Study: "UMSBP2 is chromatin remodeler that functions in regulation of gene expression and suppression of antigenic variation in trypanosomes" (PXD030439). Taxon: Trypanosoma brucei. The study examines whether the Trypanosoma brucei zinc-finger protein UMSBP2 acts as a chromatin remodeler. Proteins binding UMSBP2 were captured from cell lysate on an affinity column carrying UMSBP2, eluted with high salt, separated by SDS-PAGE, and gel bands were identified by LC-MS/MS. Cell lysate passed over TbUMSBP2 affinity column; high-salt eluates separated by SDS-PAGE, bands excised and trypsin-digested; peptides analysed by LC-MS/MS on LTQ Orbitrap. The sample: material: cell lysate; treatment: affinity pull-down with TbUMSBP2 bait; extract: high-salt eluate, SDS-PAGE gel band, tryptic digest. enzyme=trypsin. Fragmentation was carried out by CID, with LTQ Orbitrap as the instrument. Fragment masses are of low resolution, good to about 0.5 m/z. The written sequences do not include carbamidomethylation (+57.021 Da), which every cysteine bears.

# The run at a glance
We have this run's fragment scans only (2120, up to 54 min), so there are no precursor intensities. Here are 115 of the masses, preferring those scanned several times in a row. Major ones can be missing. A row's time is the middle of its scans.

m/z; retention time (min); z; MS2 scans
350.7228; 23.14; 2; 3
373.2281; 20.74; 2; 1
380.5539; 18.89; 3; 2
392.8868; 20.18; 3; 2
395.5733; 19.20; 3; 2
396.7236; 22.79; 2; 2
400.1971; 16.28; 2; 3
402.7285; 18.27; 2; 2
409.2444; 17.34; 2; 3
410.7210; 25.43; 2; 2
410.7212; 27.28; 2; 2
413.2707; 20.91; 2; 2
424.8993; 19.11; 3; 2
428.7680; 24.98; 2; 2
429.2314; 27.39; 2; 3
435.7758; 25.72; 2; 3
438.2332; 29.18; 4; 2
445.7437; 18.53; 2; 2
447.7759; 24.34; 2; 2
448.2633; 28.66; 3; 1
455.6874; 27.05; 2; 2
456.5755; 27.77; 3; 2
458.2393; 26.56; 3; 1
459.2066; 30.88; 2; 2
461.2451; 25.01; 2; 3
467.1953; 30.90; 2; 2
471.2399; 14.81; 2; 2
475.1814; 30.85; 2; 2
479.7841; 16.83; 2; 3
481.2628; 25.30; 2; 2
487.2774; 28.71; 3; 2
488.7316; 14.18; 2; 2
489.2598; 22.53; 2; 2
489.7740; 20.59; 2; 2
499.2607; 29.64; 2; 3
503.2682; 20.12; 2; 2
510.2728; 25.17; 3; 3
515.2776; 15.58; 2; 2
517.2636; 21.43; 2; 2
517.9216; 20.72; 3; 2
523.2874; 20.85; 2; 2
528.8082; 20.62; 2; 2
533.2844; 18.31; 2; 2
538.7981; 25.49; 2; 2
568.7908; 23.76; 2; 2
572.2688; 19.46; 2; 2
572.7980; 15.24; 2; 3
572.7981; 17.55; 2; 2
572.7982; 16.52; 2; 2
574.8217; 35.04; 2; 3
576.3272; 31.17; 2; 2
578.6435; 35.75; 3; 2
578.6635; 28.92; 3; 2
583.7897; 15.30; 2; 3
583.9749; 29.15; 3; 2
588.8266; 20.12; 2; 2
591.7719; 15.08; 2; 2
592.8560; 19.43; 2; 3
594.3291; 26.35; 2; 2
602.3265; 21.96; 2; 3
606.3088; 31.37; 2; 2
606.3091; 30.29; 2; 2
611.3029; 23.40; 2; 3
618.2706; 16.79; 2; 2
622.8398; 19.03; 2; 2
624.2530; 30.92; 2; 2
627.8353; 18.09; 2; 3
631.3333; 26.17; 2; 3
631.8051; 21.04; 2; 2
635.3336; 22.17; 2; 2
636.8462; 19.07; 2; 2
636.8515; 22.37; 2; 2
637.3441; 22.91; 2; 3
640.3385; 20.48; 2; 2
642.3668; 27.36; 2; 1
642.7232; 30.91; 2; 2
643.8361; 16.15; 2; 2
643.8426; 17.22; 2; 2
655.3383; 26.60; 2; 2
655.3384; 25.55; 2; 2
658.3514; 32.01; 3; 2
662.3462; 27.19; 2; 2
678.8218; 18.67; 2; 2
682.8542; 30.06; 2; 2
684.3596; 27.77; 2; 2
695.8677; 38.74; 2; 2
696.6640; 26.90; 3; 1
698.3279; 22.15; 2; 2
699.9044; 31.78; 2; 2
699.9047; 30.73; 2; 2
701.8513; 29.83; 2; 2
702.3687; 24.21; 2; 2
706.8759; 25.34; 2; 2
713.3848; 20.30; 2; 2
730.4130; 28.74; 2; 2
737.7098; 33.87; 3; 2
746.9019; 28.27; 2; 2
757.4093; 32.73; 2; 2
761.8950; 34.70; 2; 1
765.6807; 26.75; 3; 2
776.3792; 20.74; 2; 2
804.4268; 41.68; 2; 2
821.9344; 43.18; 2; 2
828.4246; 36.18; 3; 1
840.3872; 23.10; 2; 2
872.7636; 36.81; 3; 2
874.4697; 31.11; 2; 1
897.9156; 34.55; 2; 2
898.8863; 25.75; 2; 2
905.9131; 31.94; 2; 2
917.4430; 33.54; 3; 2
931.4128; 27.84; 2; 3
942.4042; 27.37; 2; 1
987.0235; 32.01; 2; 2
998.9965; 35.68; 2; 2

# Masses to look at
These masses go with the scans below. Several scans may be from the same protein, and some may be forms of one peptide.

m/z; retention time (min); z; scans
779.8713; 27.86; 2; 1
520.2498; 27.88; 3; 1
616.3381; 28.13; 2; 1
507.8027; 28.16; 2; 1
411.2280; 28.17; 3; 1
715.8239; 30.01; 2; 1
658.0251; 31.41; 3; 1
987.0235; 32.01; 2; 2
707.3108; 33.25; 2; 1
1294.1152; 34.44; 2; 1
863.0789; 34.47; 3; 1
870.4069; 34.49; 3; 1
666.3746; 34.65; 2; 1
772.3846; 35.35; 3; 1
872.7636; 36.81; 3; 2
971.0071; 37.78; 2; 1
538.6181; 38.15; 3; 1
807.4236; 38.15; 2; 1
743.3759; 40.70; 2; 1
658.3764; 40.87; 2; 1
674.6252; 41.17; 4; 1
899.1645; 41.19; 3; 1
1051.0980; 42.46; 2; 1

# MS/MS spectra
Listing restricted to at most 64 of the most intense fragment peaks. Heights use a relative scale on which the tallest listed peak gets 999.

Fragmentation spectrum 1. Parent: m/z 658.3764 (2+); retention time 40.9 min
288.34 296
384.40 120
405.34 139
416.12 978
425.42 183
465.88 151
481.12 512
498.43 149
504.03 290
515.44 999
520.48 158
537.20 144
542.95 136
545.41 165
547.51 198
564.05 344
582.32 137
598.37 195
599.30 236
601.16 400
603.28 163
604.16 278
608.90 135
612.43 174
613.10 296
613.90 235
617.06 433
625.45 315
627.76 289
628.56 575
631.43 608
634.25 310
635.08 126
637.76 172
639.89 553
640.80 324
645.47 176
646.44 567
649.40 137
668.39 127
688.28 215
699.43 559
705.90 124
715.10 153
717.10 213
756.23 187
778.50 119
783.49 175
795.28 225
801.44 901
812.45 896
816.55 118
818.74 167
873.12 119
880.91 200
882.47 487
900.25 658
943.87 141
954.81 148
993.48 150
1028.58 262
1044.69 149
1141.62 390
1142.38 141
What it could be:
1. GVDTMLALVQLR | 99%
Protein: Uncharacterized protein (Tb08.29O4.300, Q57VN5)
Peak labels: y2 at 288.34; y3 at 416.12; b5 at 504.03; y4 at 515.44; b6-H2O at 599.30; y5 at 628.56; prec-H2O²⁺ at 649.40; b7 at 688.28; y6 at 699.43; b8-H2O at 783.49; b8 at 801.44; y7 at 812.45; b9-H2O at 882.47; b10 at 1028.58; y9 at 1044.69; b11 at 1141.62

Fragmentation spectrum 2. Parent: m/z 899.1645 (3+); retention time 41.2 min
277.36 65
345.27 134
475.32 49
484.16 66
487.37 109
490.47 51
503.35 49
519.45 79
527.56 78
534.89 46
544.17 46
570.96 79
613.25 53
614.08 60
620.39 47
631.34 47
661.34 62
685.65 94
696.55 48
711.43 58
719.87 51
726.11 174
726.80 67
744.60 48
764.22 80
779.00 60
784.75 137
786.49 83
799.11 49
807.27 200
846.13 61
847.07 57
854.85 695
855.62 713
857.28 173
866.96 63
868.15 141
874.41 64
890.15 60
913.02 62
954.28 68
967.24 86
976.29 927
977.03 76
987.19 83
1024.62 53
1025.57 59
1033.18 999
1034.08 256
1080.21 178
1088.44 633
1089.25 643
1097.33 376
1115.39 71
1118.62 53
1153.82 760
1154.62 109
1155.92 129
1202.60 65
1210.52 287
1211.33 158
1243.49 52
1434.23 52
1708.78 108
What it could be:
1. YIILQNEIPVETTLDVLKEAHTR | 99%
Protein: Ribokinase (Tb11.03.0090, Q387E8)
Peak labels: a4 at 475.32; y4 at 484.16; b4 at 503.35; y9²⁺ at 534.89; y5 at 613.25; b5 at 631.34; y19-H2O³⁺ or y19-NH3³⁺ at 726.11; y21³⁺ at 807.27; y15-H2O²⁺ at 846.13; y15²⁺ at 854.85; b7-NH3 at 857.28; b7 at 874.41; y17-H2O²⁺ at 967.24; y17²⁺ at 976.29; y18²⁺ at 1033.18; y19²⁺ at 1097.33; y20²⁺ at 1153.82; y21²⁺ or b21²⁺ at 1210.52; y15 at 1708.78

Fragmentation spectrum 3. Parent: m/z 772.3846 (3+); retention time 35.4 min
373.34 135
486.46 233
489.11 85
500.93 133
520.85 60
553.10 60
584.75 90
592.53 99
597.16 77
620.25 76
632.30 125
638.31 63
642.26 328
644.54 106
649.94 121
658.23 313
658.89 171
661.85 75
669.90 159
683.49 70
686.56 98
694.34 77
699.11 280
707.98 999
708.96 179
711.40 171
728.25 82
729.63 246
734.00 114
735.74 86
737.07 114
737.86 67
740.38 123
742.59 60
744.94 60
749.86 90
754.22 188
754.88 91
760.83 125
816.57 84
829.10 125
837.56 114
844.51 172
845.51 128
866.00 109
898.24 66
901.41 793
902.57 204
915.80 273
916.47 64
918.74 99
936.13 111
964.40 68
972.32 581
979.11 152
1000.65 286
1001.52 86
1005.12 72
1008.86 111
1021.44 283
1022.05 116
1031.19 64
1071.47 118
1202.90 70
What it could be: no confident match

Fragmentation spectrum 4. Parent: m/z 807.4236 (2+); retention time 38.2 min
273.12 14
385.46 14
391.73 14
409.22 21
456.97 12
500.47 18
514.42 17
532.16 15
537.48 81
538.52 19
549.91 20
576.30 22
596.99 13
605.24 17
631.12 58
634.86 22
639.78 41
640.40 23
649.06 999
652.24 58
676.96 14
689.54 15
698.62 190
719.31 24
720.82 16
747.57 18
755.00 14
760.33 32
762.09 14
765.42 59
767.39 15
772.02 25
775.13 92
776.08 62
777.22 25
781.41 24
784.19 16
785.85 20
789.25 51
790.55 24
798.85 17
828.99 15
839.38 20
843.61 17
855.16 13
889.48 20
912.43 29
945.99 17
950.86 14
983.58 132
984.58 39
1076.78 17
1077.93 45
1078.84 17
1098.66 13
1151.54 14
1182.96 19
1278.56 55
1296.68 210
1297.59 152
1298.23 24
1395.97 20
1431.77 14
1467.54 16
What it could be:
1. AFVPTDAFLDFSRK | 99%
Protein: Uncharacterized protein (Tb08.29O4.300, Q57VN5)
Peak labels: y4 at 537.48; y4 iso1 at 538.52; b6 at 631.12; y11²⁺ at 649.06; y5 at 652.24; y12²⁺ at 698.62; y6 at 765.42; y13²⁺ at 772.02; y7 at 912.43; y8 at 983.58; y8 iso1 at 984.58; y11-H2O at 1278.56; y11 at 1296.68; y11 iso1 at 1297.59; y12 at 1395.97

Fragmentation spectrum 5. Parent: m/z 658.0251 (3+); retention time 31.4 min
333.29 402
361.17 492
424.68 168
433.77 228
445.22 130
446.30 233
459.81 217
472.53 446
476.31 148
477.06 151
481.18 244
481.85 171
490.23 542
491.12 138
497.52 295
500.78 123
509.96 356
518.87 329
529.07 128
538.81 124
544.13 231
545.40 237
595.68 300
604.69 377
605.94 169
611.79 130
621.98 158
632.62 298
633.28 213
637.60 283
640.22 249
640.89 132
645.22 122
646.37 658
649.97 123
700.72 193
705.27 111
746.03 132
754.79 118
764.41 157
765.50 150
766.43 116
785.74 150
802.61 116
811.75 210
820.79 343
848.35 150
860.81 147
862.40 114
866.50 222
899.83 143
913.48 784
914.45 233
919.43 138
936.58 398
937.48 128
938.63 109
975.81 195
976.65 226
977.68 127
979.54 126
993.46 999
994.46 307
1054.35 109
What it could be:
1. LGAHSVVTTLGGNGYVIGEK | 99%
Protein: Ribokinase (Tb11.03.0090, Q387E8)
Peak labels: y3 at 333.29; b9²⁺ at 433.77; y4 at 446.30; b10²⁺ at 490.23; y10²⁺ at 497.52; b11-H2O²⁺ at 509.96; b11²⁺ at 518.87; y5 at 545.40; y12²⁺ or b13²⁺ at 604.69; y7 or b8 at 765.50; b17²⁺ at 820.79; b9 at 866.50; b19²⁺ at 913.48; y9 at 936.58; y9 iso1 at 937.48; b10 at 979.54; y10 at 993.46; y10 iso1 at 994.46

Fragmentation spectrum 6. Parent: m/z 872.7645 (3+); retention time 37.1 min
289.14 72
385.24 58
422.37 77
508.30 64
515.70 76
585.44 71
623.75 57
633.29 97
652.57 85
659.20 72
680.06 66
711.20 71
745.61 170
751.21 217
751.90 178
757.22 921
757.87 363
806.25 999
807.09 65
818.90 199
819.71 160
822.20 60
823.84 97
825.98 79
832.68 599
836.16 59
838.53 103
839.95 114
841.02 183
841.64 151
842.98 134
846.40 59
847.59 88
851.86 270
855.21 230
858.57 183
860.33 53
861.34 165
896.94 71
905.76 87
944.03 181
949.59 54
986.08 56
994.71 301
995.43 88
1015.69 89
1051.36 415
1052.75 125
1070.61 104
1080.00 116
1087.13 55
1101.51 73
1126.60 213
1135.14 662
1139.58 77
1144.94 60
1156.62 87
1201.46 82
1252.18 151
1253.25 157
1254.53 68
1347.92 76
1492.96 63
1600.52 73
What it could be:
1. ISFPALTHLGSFSQDATCHSAVGGR | 99%
Protein: Uncharacterized protein (Tb08.29O4.300, Q57VN5)
Peak labels: y3 at 289.14; y8²⁺ at 422.37; y10²⁺ at 508.30; b13²⁺ at 680.06; y22³⁺ at 757.22; y23³⁺ at 806.25; y16²⁺ at 818.90; y18²⁺ at 944.03; y19²⁺ at 994.71; y10 at 1015.69; y20²⁺ at 1051.36; b20-H2O²⁺ at 1070.61; b20²⁺ at 1080.00; y22²⁺ at 1135.14; y24²⁺ at 1252.18

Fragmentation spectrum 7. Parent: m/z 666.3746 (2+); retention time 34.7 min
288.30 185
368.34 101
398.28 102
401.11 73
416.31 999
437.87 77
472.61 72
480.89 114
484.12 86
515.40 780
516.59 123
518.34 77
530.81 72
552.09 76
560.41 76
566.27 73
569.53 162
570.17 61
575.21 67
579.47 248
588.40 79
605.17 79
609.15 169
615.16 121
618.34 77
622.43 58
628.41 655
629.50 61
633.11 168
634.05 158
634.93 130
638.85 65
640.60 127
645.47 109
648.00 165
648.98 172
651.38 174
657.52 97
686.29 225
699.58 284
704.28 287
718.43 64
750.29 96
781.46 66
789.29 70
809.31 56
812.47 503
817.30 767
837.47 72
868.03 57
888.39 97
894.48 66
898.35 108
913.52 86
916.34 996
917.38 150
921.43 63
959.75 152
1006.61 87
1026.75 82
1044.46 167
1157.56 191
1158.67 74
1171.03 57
Relative to scan 1, the neutral mass is about 16.00 Da heavier. Shared peaks include that scan's y2, y3, y4, y5, y6 and y7. Shifted by that mass: scan 1's b7 to 704.28, b8 to 817.30, b10 to 1044.46, b11 to 1157.56.
What it could be:
1. GVDTM(+15.99)LALVQLR | 99%
Protein: Uncharacterized protein (Tb08.29O4.300, Q57VN5)
Peak labels: y2 at 288.30; y3-H2O at 398.28; y3 at 416.31; y4 at 515.40; y4 iso1 at 516.59; y9²⁺ at 530.81; y10²⁺ at 588.40; a6 at 605.17; b6-H2O at 615.16; y5 at 628.41; y5 iso1 at 629.50; b6 at 633.11; prec-H2O²⁺ at 657.52; b7-H2O at 686.29; y6 at 699.58; b7 at 704.28; a8 at 789.29; y7 at 812.47; b8 at 817.30; b9-H2O at 898.35; b9 at 916.34; b9 iso1 at 917.38; y8 at 959.75; b10 at 1044.46; b11 at 1157.56

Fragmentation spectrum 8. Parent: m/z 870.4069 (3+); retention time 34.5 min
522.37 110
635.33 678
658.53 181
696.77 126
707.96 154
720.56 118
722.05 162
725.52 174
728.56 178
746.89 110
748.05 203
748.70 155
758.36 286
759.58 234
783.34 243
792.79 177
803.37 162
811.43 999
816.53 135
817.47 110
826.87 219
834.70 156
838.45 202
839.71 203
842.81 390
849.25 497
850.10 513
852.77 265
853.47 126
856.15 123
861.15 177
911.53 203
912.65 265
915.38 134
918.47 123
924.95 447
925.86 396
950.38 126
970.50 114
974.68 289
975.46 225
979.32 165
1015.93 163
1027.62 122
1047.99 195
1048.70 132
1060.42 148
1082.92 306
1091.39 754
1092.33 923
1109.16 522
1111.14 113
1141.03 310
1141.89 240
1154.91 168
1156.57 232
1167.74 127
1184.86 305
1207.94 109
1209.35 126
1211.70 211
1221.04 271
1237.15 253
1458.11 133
What it could be:
1. LGASVSM(+15.99)VGAVGTDGDGADYIANFQR with a sodium ion in place of a proton (+21.982 Da) (unlocalised) | 40%
2. another sequence or form | 60%
Protein: Ribokinase (Tb11.03.0090, Q387E8), if the peptide is right
Peak labels: y5 at 635.33; b16²⁺ at 728.56; y15²⁺ at 811.43; b19²⁺ at 850.10; y16²⁺ at 861.15; y7 at 911.53; y18²⁺ at 924.95; b11-H2O at 970.50; y19²⁺ at 974.68; b12-H2O at 1027.62; y20²⁺ at 1047.99; y21²⁺ at 1091.39; y22²⁺ at 1141.03; y23²⁺ at 1184.86

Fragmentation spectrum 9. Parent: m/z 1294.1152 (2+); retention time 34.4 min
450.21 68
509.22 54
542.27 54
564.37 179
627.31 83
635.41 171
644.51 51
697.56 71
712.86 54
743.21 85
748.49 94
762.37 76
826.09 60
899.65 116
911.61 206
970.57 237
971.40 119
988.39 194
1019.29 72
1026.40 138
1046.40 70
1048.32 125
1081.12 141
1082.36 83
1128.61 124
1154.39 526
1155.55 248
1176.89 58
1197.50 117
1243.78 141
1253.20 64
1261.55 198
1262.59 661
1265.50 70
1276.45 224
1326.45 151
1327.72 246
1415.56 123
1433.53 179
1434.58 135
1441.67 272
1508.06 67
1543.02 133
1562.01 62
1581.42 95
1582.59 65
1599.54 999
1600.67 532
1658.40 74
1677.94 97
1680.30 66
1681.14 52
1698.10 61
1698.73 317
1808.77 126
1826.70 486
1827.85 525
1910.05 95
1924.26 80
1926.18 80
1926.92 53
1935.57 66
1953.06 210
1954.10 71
What it could be:
1. LGASVSM(+15.99)VGAVGTDGDGADYIANFQR | 99%
Protein: Ribokinase (Tb11.03.0090, Q387E8)
Peak labels: y3 at 450.21; y4 at 564.37; y5 at 635.41; b8-H2O at 743.21; y6 at 748.49; y7 at 911.61; b11-H2O at 970.57; b11-H2O iso1 at 971.40; b11 at 988.39; y8 at 1026.40; b13-H2O at 1128.61; y10 at 1154.39; y10 iso1 at 1155.55; b14 at 1261.55; y12 at 1326.45; b16-H2O at 1415.56; b16 at 1433.53; b16 iso1 at 1434.58; y13 at 1441.67; y15 at 1599.54; y15 iso1 at 1600.67; y16 at 1698.73; y18-H2O at 1808.77; y18 at 1826.70; y18 iso1 at 1827.85; b21 at 1953.06; b21 iso1 at 1954.10

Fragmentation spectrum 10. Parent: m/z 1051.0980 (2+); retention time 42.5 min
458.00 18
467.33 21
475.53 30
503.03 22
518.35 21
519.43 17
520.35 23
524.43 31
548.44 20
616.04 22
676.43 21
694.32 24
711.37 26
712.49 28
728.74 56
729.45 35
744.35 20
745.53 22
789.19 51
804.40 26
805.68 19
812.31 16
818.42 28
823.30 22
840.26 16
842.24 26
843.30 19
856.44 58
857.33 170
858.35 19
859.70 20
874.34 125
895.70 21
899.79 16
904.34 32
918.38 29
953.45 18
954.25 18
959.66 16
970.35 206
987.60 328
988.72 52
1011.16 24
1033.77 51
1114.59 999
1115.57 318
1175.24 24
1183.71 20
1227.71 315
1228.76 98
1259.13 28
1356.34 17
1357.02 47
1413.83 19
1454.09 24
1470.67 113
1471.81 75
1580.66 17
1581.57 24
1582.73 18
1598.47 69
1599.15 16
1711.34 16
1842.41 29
What it could be:
1. YIILQNEIPVETTLDVLK | 99%
Protein: Ribokinase (Tb11.03.0090, Q387E8)
Peak labels: b6 at 745.53; y7 at 789.19; b7-NH3 at 857.33; b7-NH3 iso1 at 858.35; b7 at 874.34; y8 at 918.38; b8-NH3 at 970.35; b8 at 987.60; b8 iso1 at 988.72; y10 at 1114.59; y10 iso1 at 1115.57; b10 at 1183.71; y11 at 1227.71; y11 iso1 at 1228.76; y13 at 1470.67; y13 iso1 at 1471.81

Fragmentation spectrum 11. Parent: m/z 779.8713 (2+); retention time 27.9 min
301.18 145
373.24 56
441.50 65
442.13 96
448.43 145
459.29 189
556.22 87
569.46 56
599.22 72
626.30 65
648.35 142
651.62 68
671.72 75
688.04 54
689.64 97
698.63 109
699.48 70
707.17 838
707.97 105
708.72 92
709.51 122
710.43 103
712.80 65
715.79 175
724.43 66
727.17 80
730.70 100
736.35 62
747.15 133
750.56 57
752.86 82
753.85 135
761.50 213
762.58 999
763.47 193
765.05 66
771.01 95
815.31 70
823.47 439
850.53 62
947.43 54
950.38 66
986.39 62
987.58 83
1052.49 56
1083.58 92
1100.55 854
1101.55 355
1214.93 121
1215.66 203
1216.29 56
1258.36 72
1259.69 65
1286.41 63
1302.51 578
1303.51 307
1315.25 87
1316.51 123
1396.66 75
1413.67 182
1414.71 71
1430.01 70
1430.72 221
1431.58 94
What it could be:
1. KQSDNYNNFFGPK | 99%
Protein: Ribokinase (Tb11.03.0090, Q387E8)
Peak labels: y3 at 301.18; b4-NH3 at 442.13; y4 at 448.43; b4 at 459.29; b5-NH3 at 556.22; b12²⁺ or y12-H2O²⁺ at 707.17; y6 at 709.51; y12²⁺ at 715.79; b6 at 736.35; prec-H2O²⁺ at 771.01; y7 at 823.47; b7 at 850.53; b8-NH3 at 947.43; y8 at 986.39; y9-NH3 or a9 at 1083.58; y9 at 1100.55; y9 iso1 at 1101.55; y10 at 1215.66; y11 at 1302.51; y11 iso1 at 1303.51; y12-NH3 at 1413.67; y12-NH3 iso1 at 1414.71; y12 at 1430.72; y12 iso1 at 1431.58

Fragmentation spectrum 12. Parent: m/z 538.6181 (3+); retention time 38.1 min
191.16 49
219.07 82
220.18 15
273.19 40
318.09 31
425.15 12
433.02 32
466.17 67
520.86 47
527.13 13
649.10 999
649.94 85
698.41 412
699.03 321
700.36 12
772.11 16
What it could be:
1. AFVPTDAFLDFSRK | 60%
2. another sequence or form | 40%
Protein: Uncharacterized protein (Tb08.29O4.300, Q57VN5), if the peptide is right
Peak labels: a2 at 191.16; b2 at 219.07; b3 at 318.09; y11³⁺ at 433.02; y12³⁺ at 466.17; y11²⁺ at 649.10; y12²⁺ at 698.41

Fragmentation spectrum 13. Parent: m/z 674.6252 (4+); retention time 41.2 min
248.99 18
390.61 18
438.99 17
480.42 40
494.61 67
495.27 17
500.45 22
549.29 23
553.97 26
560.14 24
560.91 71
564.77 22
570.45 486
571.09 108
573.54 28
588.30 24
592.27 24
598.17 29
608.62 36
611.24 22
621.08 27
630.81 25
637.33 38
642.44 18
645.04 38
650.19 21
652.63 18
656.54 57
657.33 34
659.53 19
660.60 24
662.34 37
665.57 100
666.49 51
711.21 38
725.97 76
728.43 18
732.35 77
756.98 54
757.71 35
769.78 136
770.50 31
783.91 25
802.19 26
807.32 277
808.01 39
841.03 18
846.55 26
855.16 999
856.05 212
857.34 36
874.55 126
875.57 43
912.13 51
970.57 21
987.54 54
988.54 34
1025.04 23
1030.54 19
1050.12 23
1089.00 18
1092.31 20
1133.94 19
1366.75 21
The same neutral mass as scan 2, in a different charge state and at about the same time. Recurring here: scan 2's b7, y15²⁺ and y21³⁺.
What it could be:
1. YIILQNEIPVETTLDVLKEAHTR | 90%
Protein: Ribokinase (Tb11.03.0090, Q387E8)
Peak labels: y15³⁺ at 570.45; y13²⁺ at 756.98; y20³⁺ at 769.78; y21³⁺ at 807.32; y15²⁺ at 855.16; b7 at 874.55; b7 iso1 at 875.57; b8-NH3 at 970.57; b8 at 987.54; b8 iso1 at 988.54

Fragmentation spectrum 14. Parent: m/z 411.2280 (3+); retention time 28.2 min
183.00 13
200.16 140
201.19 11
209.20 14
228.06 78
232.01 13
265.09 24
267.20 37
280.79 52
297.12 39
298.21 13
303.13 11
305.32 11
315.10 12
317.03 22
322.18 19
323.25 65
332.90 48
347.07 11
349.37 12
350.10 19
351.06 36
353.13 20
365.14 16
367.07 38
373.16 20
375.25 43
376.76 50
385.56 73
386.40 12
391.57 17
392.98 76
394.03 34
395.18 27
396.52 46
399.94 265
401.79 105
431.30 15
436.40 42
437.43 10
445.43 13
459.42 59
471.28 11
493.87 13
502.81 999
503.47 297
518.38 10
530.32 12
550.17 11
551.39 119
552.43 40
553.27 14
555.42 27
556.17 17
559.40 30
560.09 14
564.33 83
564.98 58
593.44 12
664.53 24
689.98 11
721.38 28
What it could be:
1. NLSDLEGKLSR | 99%
Protein: Uncharacterized protein (Tb08.29O4.300, Q57VN5)
Peak labels: a2 at 200.16; b2 at 228.06; y5²⁺ at 280.79; b3-H2O at 297.12; y3 at 375.25; y7²⁺ at 401.79; y8²⁺ at 459.42; y9²⁺ at 502.81; y4 at 503.47; y10²⁺ at 559.40

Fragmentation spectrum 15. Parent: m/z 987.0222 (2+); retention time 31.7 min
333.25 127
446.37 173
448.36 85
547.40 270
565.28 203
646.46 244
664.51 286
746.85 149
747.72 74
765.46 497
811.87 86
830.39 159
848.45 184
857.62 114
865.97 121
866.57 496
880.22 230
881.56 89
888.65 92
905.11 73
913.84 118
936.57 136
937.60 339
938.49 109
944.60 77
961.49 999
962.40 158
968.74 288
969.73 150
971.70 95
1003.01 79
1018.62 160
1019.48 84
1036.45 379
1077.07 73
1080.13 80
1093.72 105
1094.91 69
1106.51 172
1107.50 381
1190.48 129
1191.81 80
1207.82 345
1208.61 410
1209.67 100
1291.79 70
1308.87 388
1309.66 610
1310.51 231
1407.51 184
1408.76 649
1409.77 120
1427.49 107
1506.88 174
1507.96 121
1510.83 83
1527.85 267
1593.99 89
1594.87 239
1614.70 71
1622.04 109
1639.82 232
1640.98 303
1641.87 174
Relative to scan 5, this peptide measures about 0.98 Da heavier. Recurring here: scan 5's b9, y3 and y4.
What it could be:
1. LGAHSVVTTLGGN(+0.98)GYVIGEK | 75%
2. another sequence or form | 25%
Protein: Ribokinase (Tb11.03.0090, Q387E8), if the peptide is right
Peak labels: y3 at 333.25; y4 at 446.37; b5-H2O at 448.36; b6-H2O at 547.40; b6 at 565.28; b7-H2O at 646.46; b7 at 664.51; y7 or b8 at 765.46; b9-H2O at 848.45; b9 at 866.57; b19-H2O²⁺ at 905.11; y9 at 937.60; y9 iso1 at 938.49; b10-H2O at 961.49; b10-H2O iso1 at 962.40; b11-H2O at 1018.62; b11-H2O iso1 at 1019.48; b11 at 1036.45; b12 at 1093.72; b12 iso1 at 1094.91; y11 at 1107.50; y12 at 1208.61; y12 iso1 at 1209.67; y13-H2O at 1291.79; y13 at 1309.66; y13 iso1 at 1310.51; y14 at 1408.76; y14 iso1 at 1409.77; b16-NH3 at 1510.83; b16 at 1527.85; y16 at 1594.87; b17 at 1640.98; b17 iso1 at 1641.87

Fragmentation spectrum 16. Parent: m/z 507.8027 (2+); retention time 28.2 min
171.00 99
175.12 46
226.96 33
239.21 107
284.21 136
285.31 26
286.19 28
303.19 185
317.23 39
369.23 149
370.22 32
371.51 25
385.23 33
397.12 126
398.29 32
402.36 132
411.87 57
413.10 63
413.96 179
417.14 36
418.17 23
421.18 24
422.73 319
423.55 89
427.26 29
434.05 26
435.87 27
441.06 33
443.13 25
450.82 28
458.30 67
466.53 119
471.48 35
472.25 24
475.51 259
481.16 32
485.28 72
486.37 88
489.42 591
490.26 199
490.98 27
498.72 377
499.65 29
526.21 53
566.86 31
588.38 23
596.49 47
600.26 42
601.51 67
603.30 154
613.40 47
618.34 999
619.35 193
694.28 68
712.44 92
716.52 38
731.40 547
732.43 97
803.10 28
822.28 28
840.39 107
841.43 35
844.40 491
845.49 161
What it could be:
1. VALLESVQR | 99%
Protein: Uncharacterized protein (Tb08.29O4.300, Q57VN5)
Peak labels: b2 at 171.00; y1 at 175.12; b3 at 284.21; y2-NH3 at 286.19; y2 at 303.19; y3-NH3 at 385.23; b4 at 397.12; b4 iso1 at 398.29; y3 at 402.36; y7-H2O²⁺ at 413.96; y7²⁺ at 422.73; y4 at 489.42; y4 iso1 at 490.26; prec-H2O²⁺ at 498.72; b5 at 526.21; y5-H2O at 600.26; b6 at 613.40; y5 at 618.34; y5 iso1 at 619.35; b7 at 712.44; y6 at 731.40; y6 iso1 at 732.43; b8 at 840.39; b8 iso1 at 841.43; y7 at 844.40; y7 iso1 at 845.49

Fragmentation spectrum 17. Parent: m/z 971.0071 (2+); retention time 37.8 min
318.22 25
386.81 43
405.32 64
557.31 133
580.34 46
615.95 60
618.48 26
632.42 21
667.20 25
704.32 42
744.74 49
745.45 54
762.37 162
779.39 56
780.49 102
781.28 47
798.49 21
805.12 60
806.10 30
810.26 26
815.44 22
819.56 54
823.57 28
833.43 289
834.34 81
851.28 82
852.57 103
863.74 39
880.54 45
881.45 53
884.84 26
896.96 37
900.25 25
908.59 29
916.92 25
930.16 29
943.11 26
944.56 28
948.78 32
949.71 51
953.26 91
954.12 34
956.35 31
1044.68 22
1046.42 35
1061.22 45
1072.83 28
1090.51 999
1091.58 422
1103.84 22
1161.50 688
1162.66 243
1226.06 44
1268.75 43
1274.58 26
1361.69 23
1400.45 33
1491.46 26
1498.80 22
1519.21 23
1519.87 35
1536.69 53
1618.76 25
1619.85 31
What it could be:
1. GFASQGMGGSIPFIAM(+15.99)LLK | 40%
2. another sequence or form | 60%
Protein: Peptidase M20/M25/M40, putative (Tb06.28F21.350, Q581E8), if the peptide is right
Peak labels: y6 at 704.32; y16²⁺ or y7-H2O at 833.43; y7 at 851.28; b12 at 1090.51; b12 iso1 at 1091.58

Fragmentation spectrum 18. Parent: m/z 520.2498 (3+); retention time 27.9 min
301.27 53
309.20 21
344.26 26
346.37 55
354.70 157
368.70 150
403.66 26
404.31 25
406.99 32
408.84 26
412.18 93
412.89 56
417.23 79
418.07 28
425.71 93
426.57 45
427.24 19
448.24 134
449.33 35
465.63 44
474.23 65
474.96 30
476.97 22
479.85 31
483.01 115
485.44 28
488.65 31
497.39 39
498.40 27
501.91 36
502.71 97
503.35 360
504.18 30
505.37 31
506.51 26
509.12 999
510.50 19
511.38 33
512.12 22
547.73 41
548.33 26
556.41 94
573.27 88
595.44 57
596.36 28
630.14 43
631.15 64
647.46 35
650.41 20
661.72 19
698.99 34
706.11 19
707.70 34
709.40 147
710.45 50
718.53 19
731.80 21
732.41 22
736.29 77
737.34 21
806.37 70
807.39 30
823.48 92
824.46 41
The same neutral mass as scan 11, at another charge and at about the same time. Recurring here: scan 11's b6, y3, y4, y6 and y7.
What it could be:
1. KQSDNYNNFFGPK | 99%
Protein: Ribokinase (Tb11.03.0090, Q387E8)
Peak labels: y3 at 301.27; b3 at 344.26; b6²⁺ at 368.70; y7²⁺ at 412.18; b7²⁺ at 425.71; y4 at 448.24; y4 iso1 at 449.33; b8²⁺ at 483.01; b9²⁺ at 556.41; b5 at 573.27; y5 at 595.44; y5 iso1 at 596.36; y6 at 709.40; y6 iso1 at 710.45; b6 at 736.29; b6 iso1 at 737.34; y7 at 823.48; y7 iso1 at 824.46

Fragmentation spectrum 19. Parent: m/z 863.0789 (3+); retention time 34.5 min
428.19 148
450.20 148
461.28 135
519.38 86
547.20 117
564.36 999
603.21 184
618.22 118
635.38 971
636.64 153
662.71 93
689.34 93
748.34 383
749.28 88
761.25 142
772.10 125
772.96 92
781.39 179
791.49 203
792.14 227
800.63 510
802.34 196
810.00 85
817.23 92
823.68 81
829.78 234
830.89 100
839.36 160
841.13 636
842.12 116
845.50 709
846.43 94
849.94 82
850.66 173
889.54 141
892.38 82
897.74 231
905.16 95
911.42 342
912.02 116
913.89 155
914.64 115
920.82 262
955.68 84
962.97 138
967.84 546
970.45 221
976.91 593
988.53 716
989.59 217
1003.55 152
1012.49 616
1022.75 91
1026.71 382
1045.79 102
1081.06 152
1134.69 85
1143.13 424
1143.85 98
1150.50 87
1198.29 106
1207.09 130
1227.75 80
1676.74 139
The same neutral mass as scan 9, in a different charge state and at about the same time. Recurring here: that scan's b11, y3, y4, y5, y6, y7 and y8.
What it could be:
1. LGASVSM(+15.99)VGAVGTDGDGADYIANFQR | 90%
Protein: Ribokinase (Tb11.03.0090, Q387E8)
Peak labels: b5 at 428.19; y3 at 450.20; y4-NH3 at 547.20; y4 at 564.36; y5 at 635.38; y6 at 748.34; y6 iso1 at 749.28; b8 at 761.25; y14²⁺ at 772.10; b18²⁺ at 781.39; y15-H2O²⁺ at 791.49; y15²⁺ at 800.63; b19²⁺ at 839.36; y16-H2O²⁺ at 841.13; y16²⁺ at 849.94; b10 at 889.54; y18-H2O²⁺ at 905.16; y7 at 911.42; y18²⁺ at 913.89; b20²⁺ at 920.82; b21-H2O²⁺ at 967.84; b11-H2O at 970.45; b21²⁺ at 976.91; b11 at 988.53; b11 iso1 at 989.59; b22-H2O²⁺ at 1003.55; b22²⁺ at 1012.49; y8 at 1026.71; b24²⁺ at 1143.13; b25-H2O²⁺ at 1198.29; b25²⁺ at 1207.09; b19 at 1676.74

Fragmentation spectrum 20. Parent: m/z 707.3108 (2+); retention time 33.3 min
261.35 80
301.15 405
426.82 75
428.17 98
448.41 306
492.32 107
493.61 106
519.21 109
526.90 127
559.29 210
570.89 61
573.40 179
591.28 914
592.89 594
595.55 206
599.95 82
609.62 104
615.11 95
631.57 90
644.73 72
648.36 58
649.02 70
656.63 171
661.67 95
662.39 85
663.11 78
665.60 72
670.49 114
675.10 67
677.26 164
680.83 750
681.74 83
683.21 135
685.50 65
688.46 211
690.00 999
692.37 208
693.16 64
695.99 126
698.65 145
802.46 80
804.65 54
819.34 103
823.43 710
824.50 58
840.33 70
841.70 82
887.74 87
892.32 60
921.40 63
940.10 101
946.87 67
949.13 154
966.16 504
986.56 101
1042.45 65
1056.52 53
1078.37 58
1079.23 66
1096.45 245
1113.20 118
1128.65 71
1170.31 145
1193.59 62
Against scan 18, the neutral mass is about 145.12 Da lighter. Shared peaks include that scan's y3, y4, y5 and y7. Shifted by that mass: that scan's b5 to 428.17 (b4 here), b6 to 591.28 (b5 here).
What it could be:
1. (-17.03)-QSDNYNNFFGPK | 99%
Protein: Ribokinase (Tb11.03.0090, Q387E8)
Peak labels: y3 at 301.15; b4 at 428.17; y4 at 448.41; b5 at 591.28; y5 at 595.55; a6 at 677.26; y6-NH3 at 692.37; b7 at 819.34; y7 at 823.43; y7 iso1 at 824.50; b8 at 966.16; y8 at 986.56; b9-NH3 at 1096.45; b10 at 1170.31

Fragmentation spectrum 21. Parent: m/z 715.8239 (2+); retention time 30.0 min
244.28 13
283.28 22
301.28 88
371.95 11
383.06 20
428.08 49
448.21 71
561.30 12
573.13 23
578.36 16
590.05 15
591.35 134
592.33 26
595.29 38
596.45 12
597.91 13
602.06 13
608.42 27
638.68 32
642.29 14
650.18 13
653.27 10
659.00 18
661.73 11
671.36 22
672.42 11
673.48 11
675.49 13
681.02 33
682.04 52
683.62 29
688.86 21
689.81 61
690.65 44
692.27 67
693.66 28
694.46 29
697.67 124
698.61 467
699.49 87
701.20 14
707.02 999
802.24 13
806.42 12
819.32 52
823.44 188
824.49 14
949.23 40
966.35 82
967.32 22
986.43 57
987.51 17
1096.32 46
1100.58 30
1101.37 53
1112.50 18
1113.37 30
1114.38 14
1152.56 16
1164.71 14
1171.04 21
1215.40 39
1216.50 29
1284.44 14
Relative to scan 20, this peptide measures about 17.03 Da heavier. The peaks in common include that scan's y3, y4, y5, y7 and y8.
What it could be:
1. QSDNYNNFFGPK | 99%
Protein: Ribokinase (Tb11.03.0090, Q387E8)
Peak labels: y3-H2O at 283.28; y3 at 301.28; b4-NH3 at 428.08; y4 at 448.21; b5-NH3 at 591.35; b5-NH3 iso1 at 592.33; y5 at 595.29; y5 iso1 at 596.45; y6-NH3 at 692.27; prec-H2O²⁺ at 707.02; b7-NH3 at 819.32; y7 at 823.44; y7 iso1 at 824.49; b8-NH3 at 966.35; b8-NH3 iso1 at 967.32; y8 at 986.43; y8 iso1 at 987.51; y9 at 1100.58; b9-NH3 at 1113.37; b9-NH3 iso1 at 1114.38; y10 at 1215.40; y10 iso1 at 1216.50

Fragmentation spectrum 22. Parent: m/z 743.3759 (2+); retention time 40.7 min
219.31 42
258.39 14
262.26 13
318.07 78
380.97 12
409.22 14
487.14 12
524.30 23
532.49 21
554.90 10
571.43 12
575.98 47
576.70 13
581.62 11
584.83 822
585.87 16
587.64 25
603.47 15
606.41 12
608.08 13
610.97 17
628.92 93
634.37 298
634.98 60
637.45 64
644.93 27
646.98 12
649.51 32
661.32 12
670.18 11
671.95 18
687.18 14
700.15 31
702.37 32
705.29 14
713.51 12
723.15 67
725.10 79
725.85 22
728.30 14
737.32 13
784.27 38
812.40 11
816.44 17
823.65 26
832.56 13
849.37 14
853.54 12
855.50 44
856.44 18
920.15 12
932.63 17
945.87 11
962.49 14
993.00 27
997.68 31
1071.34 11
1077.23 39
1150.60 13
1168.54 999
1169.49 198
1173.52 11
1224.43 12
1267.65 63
Relative to scan 4, this peptide measures about 128.10 Da lighter. Moved by the same mass: scan 4's y5 to 524.30 (y4 here), y6 to 637.45 (y5 here), y7 to 784.27 (y6 here), y8 to 855.50 (y7 here), y11 to 1168.54 (y10 here).
What it could be:
1. AFVPTDAFLDFSR | 99%
Protein: Uncharacterized protein (Tb08.29O4.300, Q57VN5)
Peak labels: b2 at 219.31; b3 at 318.07; y4 at 524.30; y10-H2O²⁺ at 575.98; y10²⁺ at 584.83; y11²⁺ at 634.37; y5 at 637.45; b7 at 702.37; y6 at 784.27; y7 at 855.50; y7 iso1 at 856.44; y10 at 1168.54; y10 iso1 at 1169.49; y11 at 1267.65

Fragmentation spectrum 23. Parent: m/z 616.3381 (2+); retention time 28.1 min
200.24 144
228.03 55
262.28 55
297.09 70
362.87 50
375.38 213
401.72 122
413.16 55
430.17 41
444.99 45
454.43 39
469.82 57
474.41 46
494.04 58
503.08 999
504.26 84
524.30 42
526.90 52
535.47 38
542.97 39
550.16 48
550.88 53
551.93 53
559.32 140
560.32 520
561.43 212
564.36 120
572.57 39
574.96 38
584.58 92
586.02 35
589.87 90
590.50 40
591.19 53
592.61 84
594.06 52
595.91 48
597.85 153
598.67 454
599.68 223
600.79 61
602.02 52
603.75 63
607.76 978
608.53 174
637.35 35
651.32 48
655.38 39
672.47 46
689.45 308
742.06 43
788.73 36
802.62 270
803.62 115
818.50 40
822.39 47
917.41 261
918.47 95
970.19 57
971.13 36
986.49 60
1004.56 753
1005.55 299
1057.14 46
Same neutral mass as scan 14, at another charge and at about the same time. The peaks in common include scan 14's b2, y3, y7²⁺ and y10²⁺.
What it could be:
1. NLSDLEGKLSR | 99%
Protein: Uncharacterized protein (Tb08.29O4.300, Q57VN5)
Peak labels: a2 at 200.24; b2 at 228.03; y2 at 262.28; b3-H2O at 297.09; y3 at 375.38; y7²⁺ at 401.72; b4-NH3 at 413.16; b4 at 430.17; y9²⁺ or y4 at 503.08; y10²⁺ at 559.32; y5 at 560.32; y5 iso1 at 561.43; prec-H2O²⁺ at 607.76; b6-NH3 at 655.38; y6 at 689.45; y7 at 802.62; y7 iso1 at 803.62; y8 at 917.41; y8 iso1 at 918.47; y9-H2O at 986.49; y9 at 1004.56; y9 iso1 at 1005.55

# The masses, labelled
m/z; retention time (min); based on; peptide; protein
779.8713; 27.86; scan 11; KQSDNYNNFFGPK; Ribokinase (Q387E8)
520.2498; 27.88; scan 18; KQSDNYNNFFGPK; Ribokinase (Q387E8)
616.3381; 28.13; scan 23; NLSDLEGKLSR; Tb08.29O4.300
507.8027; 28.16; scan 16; VALLESVQR; Tb08.29O4.300
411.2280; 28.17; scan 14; NLSDLEGKLSR; Tb08.29O4.300
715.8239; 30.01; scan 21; QSDNYNNFFGPK; Ribokinase (Q387E8)
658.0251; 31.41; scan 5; LGAHSVVTTLGGNGYVIGEK; Ribokinase (Q387E8)
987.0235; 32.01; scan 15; LGAHSVVTTLGGN(+0.98)GYVIGEK (uncertain); Ribokinase (Q387E8), if the peptide is right
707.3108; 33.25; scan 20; (-17.03)-QSDNYNNFFGPK; Ribokinase (Q387E8)
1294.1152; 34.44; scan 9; LGASVSM(+15.99)VGAVGTDGDGADYIANFQR; Ribokinase (Q387E8)
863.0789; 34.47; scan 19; LGASVSM(+15.99)VGAVGTDGDGADYIANFQR; Ribokinase (Q387E8)
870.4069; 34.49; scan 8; LGASVSM(+15.99)VGAVGTDGDGADYIANFQR and a sodium ion in place of a proton (+21.982 Da), position not fixed by the fragments (only a guess); Ribokinase (Q387E8), if the peptide is right
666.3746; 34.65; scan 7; GVDTM(+15.99)LALVQLR; Tb08.29O4.300
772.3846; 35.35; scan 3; unknown; -
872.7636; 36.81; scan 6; ISFPALTHLGSFSQDATCHSAVGGR; Tb08.29O4.300
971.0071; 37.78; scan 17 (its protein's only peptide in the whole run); GFASQGMGGSIPFIAM(+15.99)LLK (only a guess); Tb06.28F21.350, if the peptide is right (rests on one peptide)
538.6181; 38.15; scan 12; AFVPTDAFLDFSRK (uncertain); Tb08.29O4.300, if the peptide is right
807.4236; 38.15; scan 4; AFVPTDAFLDFSRK; Tb08.29O4.300
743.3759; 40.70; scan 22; AFVPTDAFLDFSR; Tb08.29O4.300
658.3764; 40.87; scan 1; GVDTMLALVQLR; Tb08.29O4.300
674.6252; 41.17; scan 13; YIILQNEIPVETTLDVLKEAHTR; Ribokinase (Q387E8)
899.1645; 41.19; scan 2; YIILQNEIPVETTLDVLKEAHTR; Ribokinase (Q387E8)
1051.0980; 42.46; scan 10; YIILQNEIPVETTLDVLK; Ribokinase (Q387E8)

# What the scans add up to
- Scans 1, 4, 6, 7, 14, 16, 22 and 23: 6 peptides of Uncharacterized protein (Tb08.29O4.300, Q57VN5). These scans cover residues 40-64, 175-188, 261-280 and 297-308 of its 331 residues. Scan 12 may belong here too.
- Scans 2, 5, 9, 10, 11, 13, 18, 19, 20 and 21: 6 peptides of Ribokinase (Tb11.03.0090, Q387E8). These scans cover residues 65-90, 139-151, 154-176 and 237-256 of its 333 residues. Scans 8 and 15 may belong here too.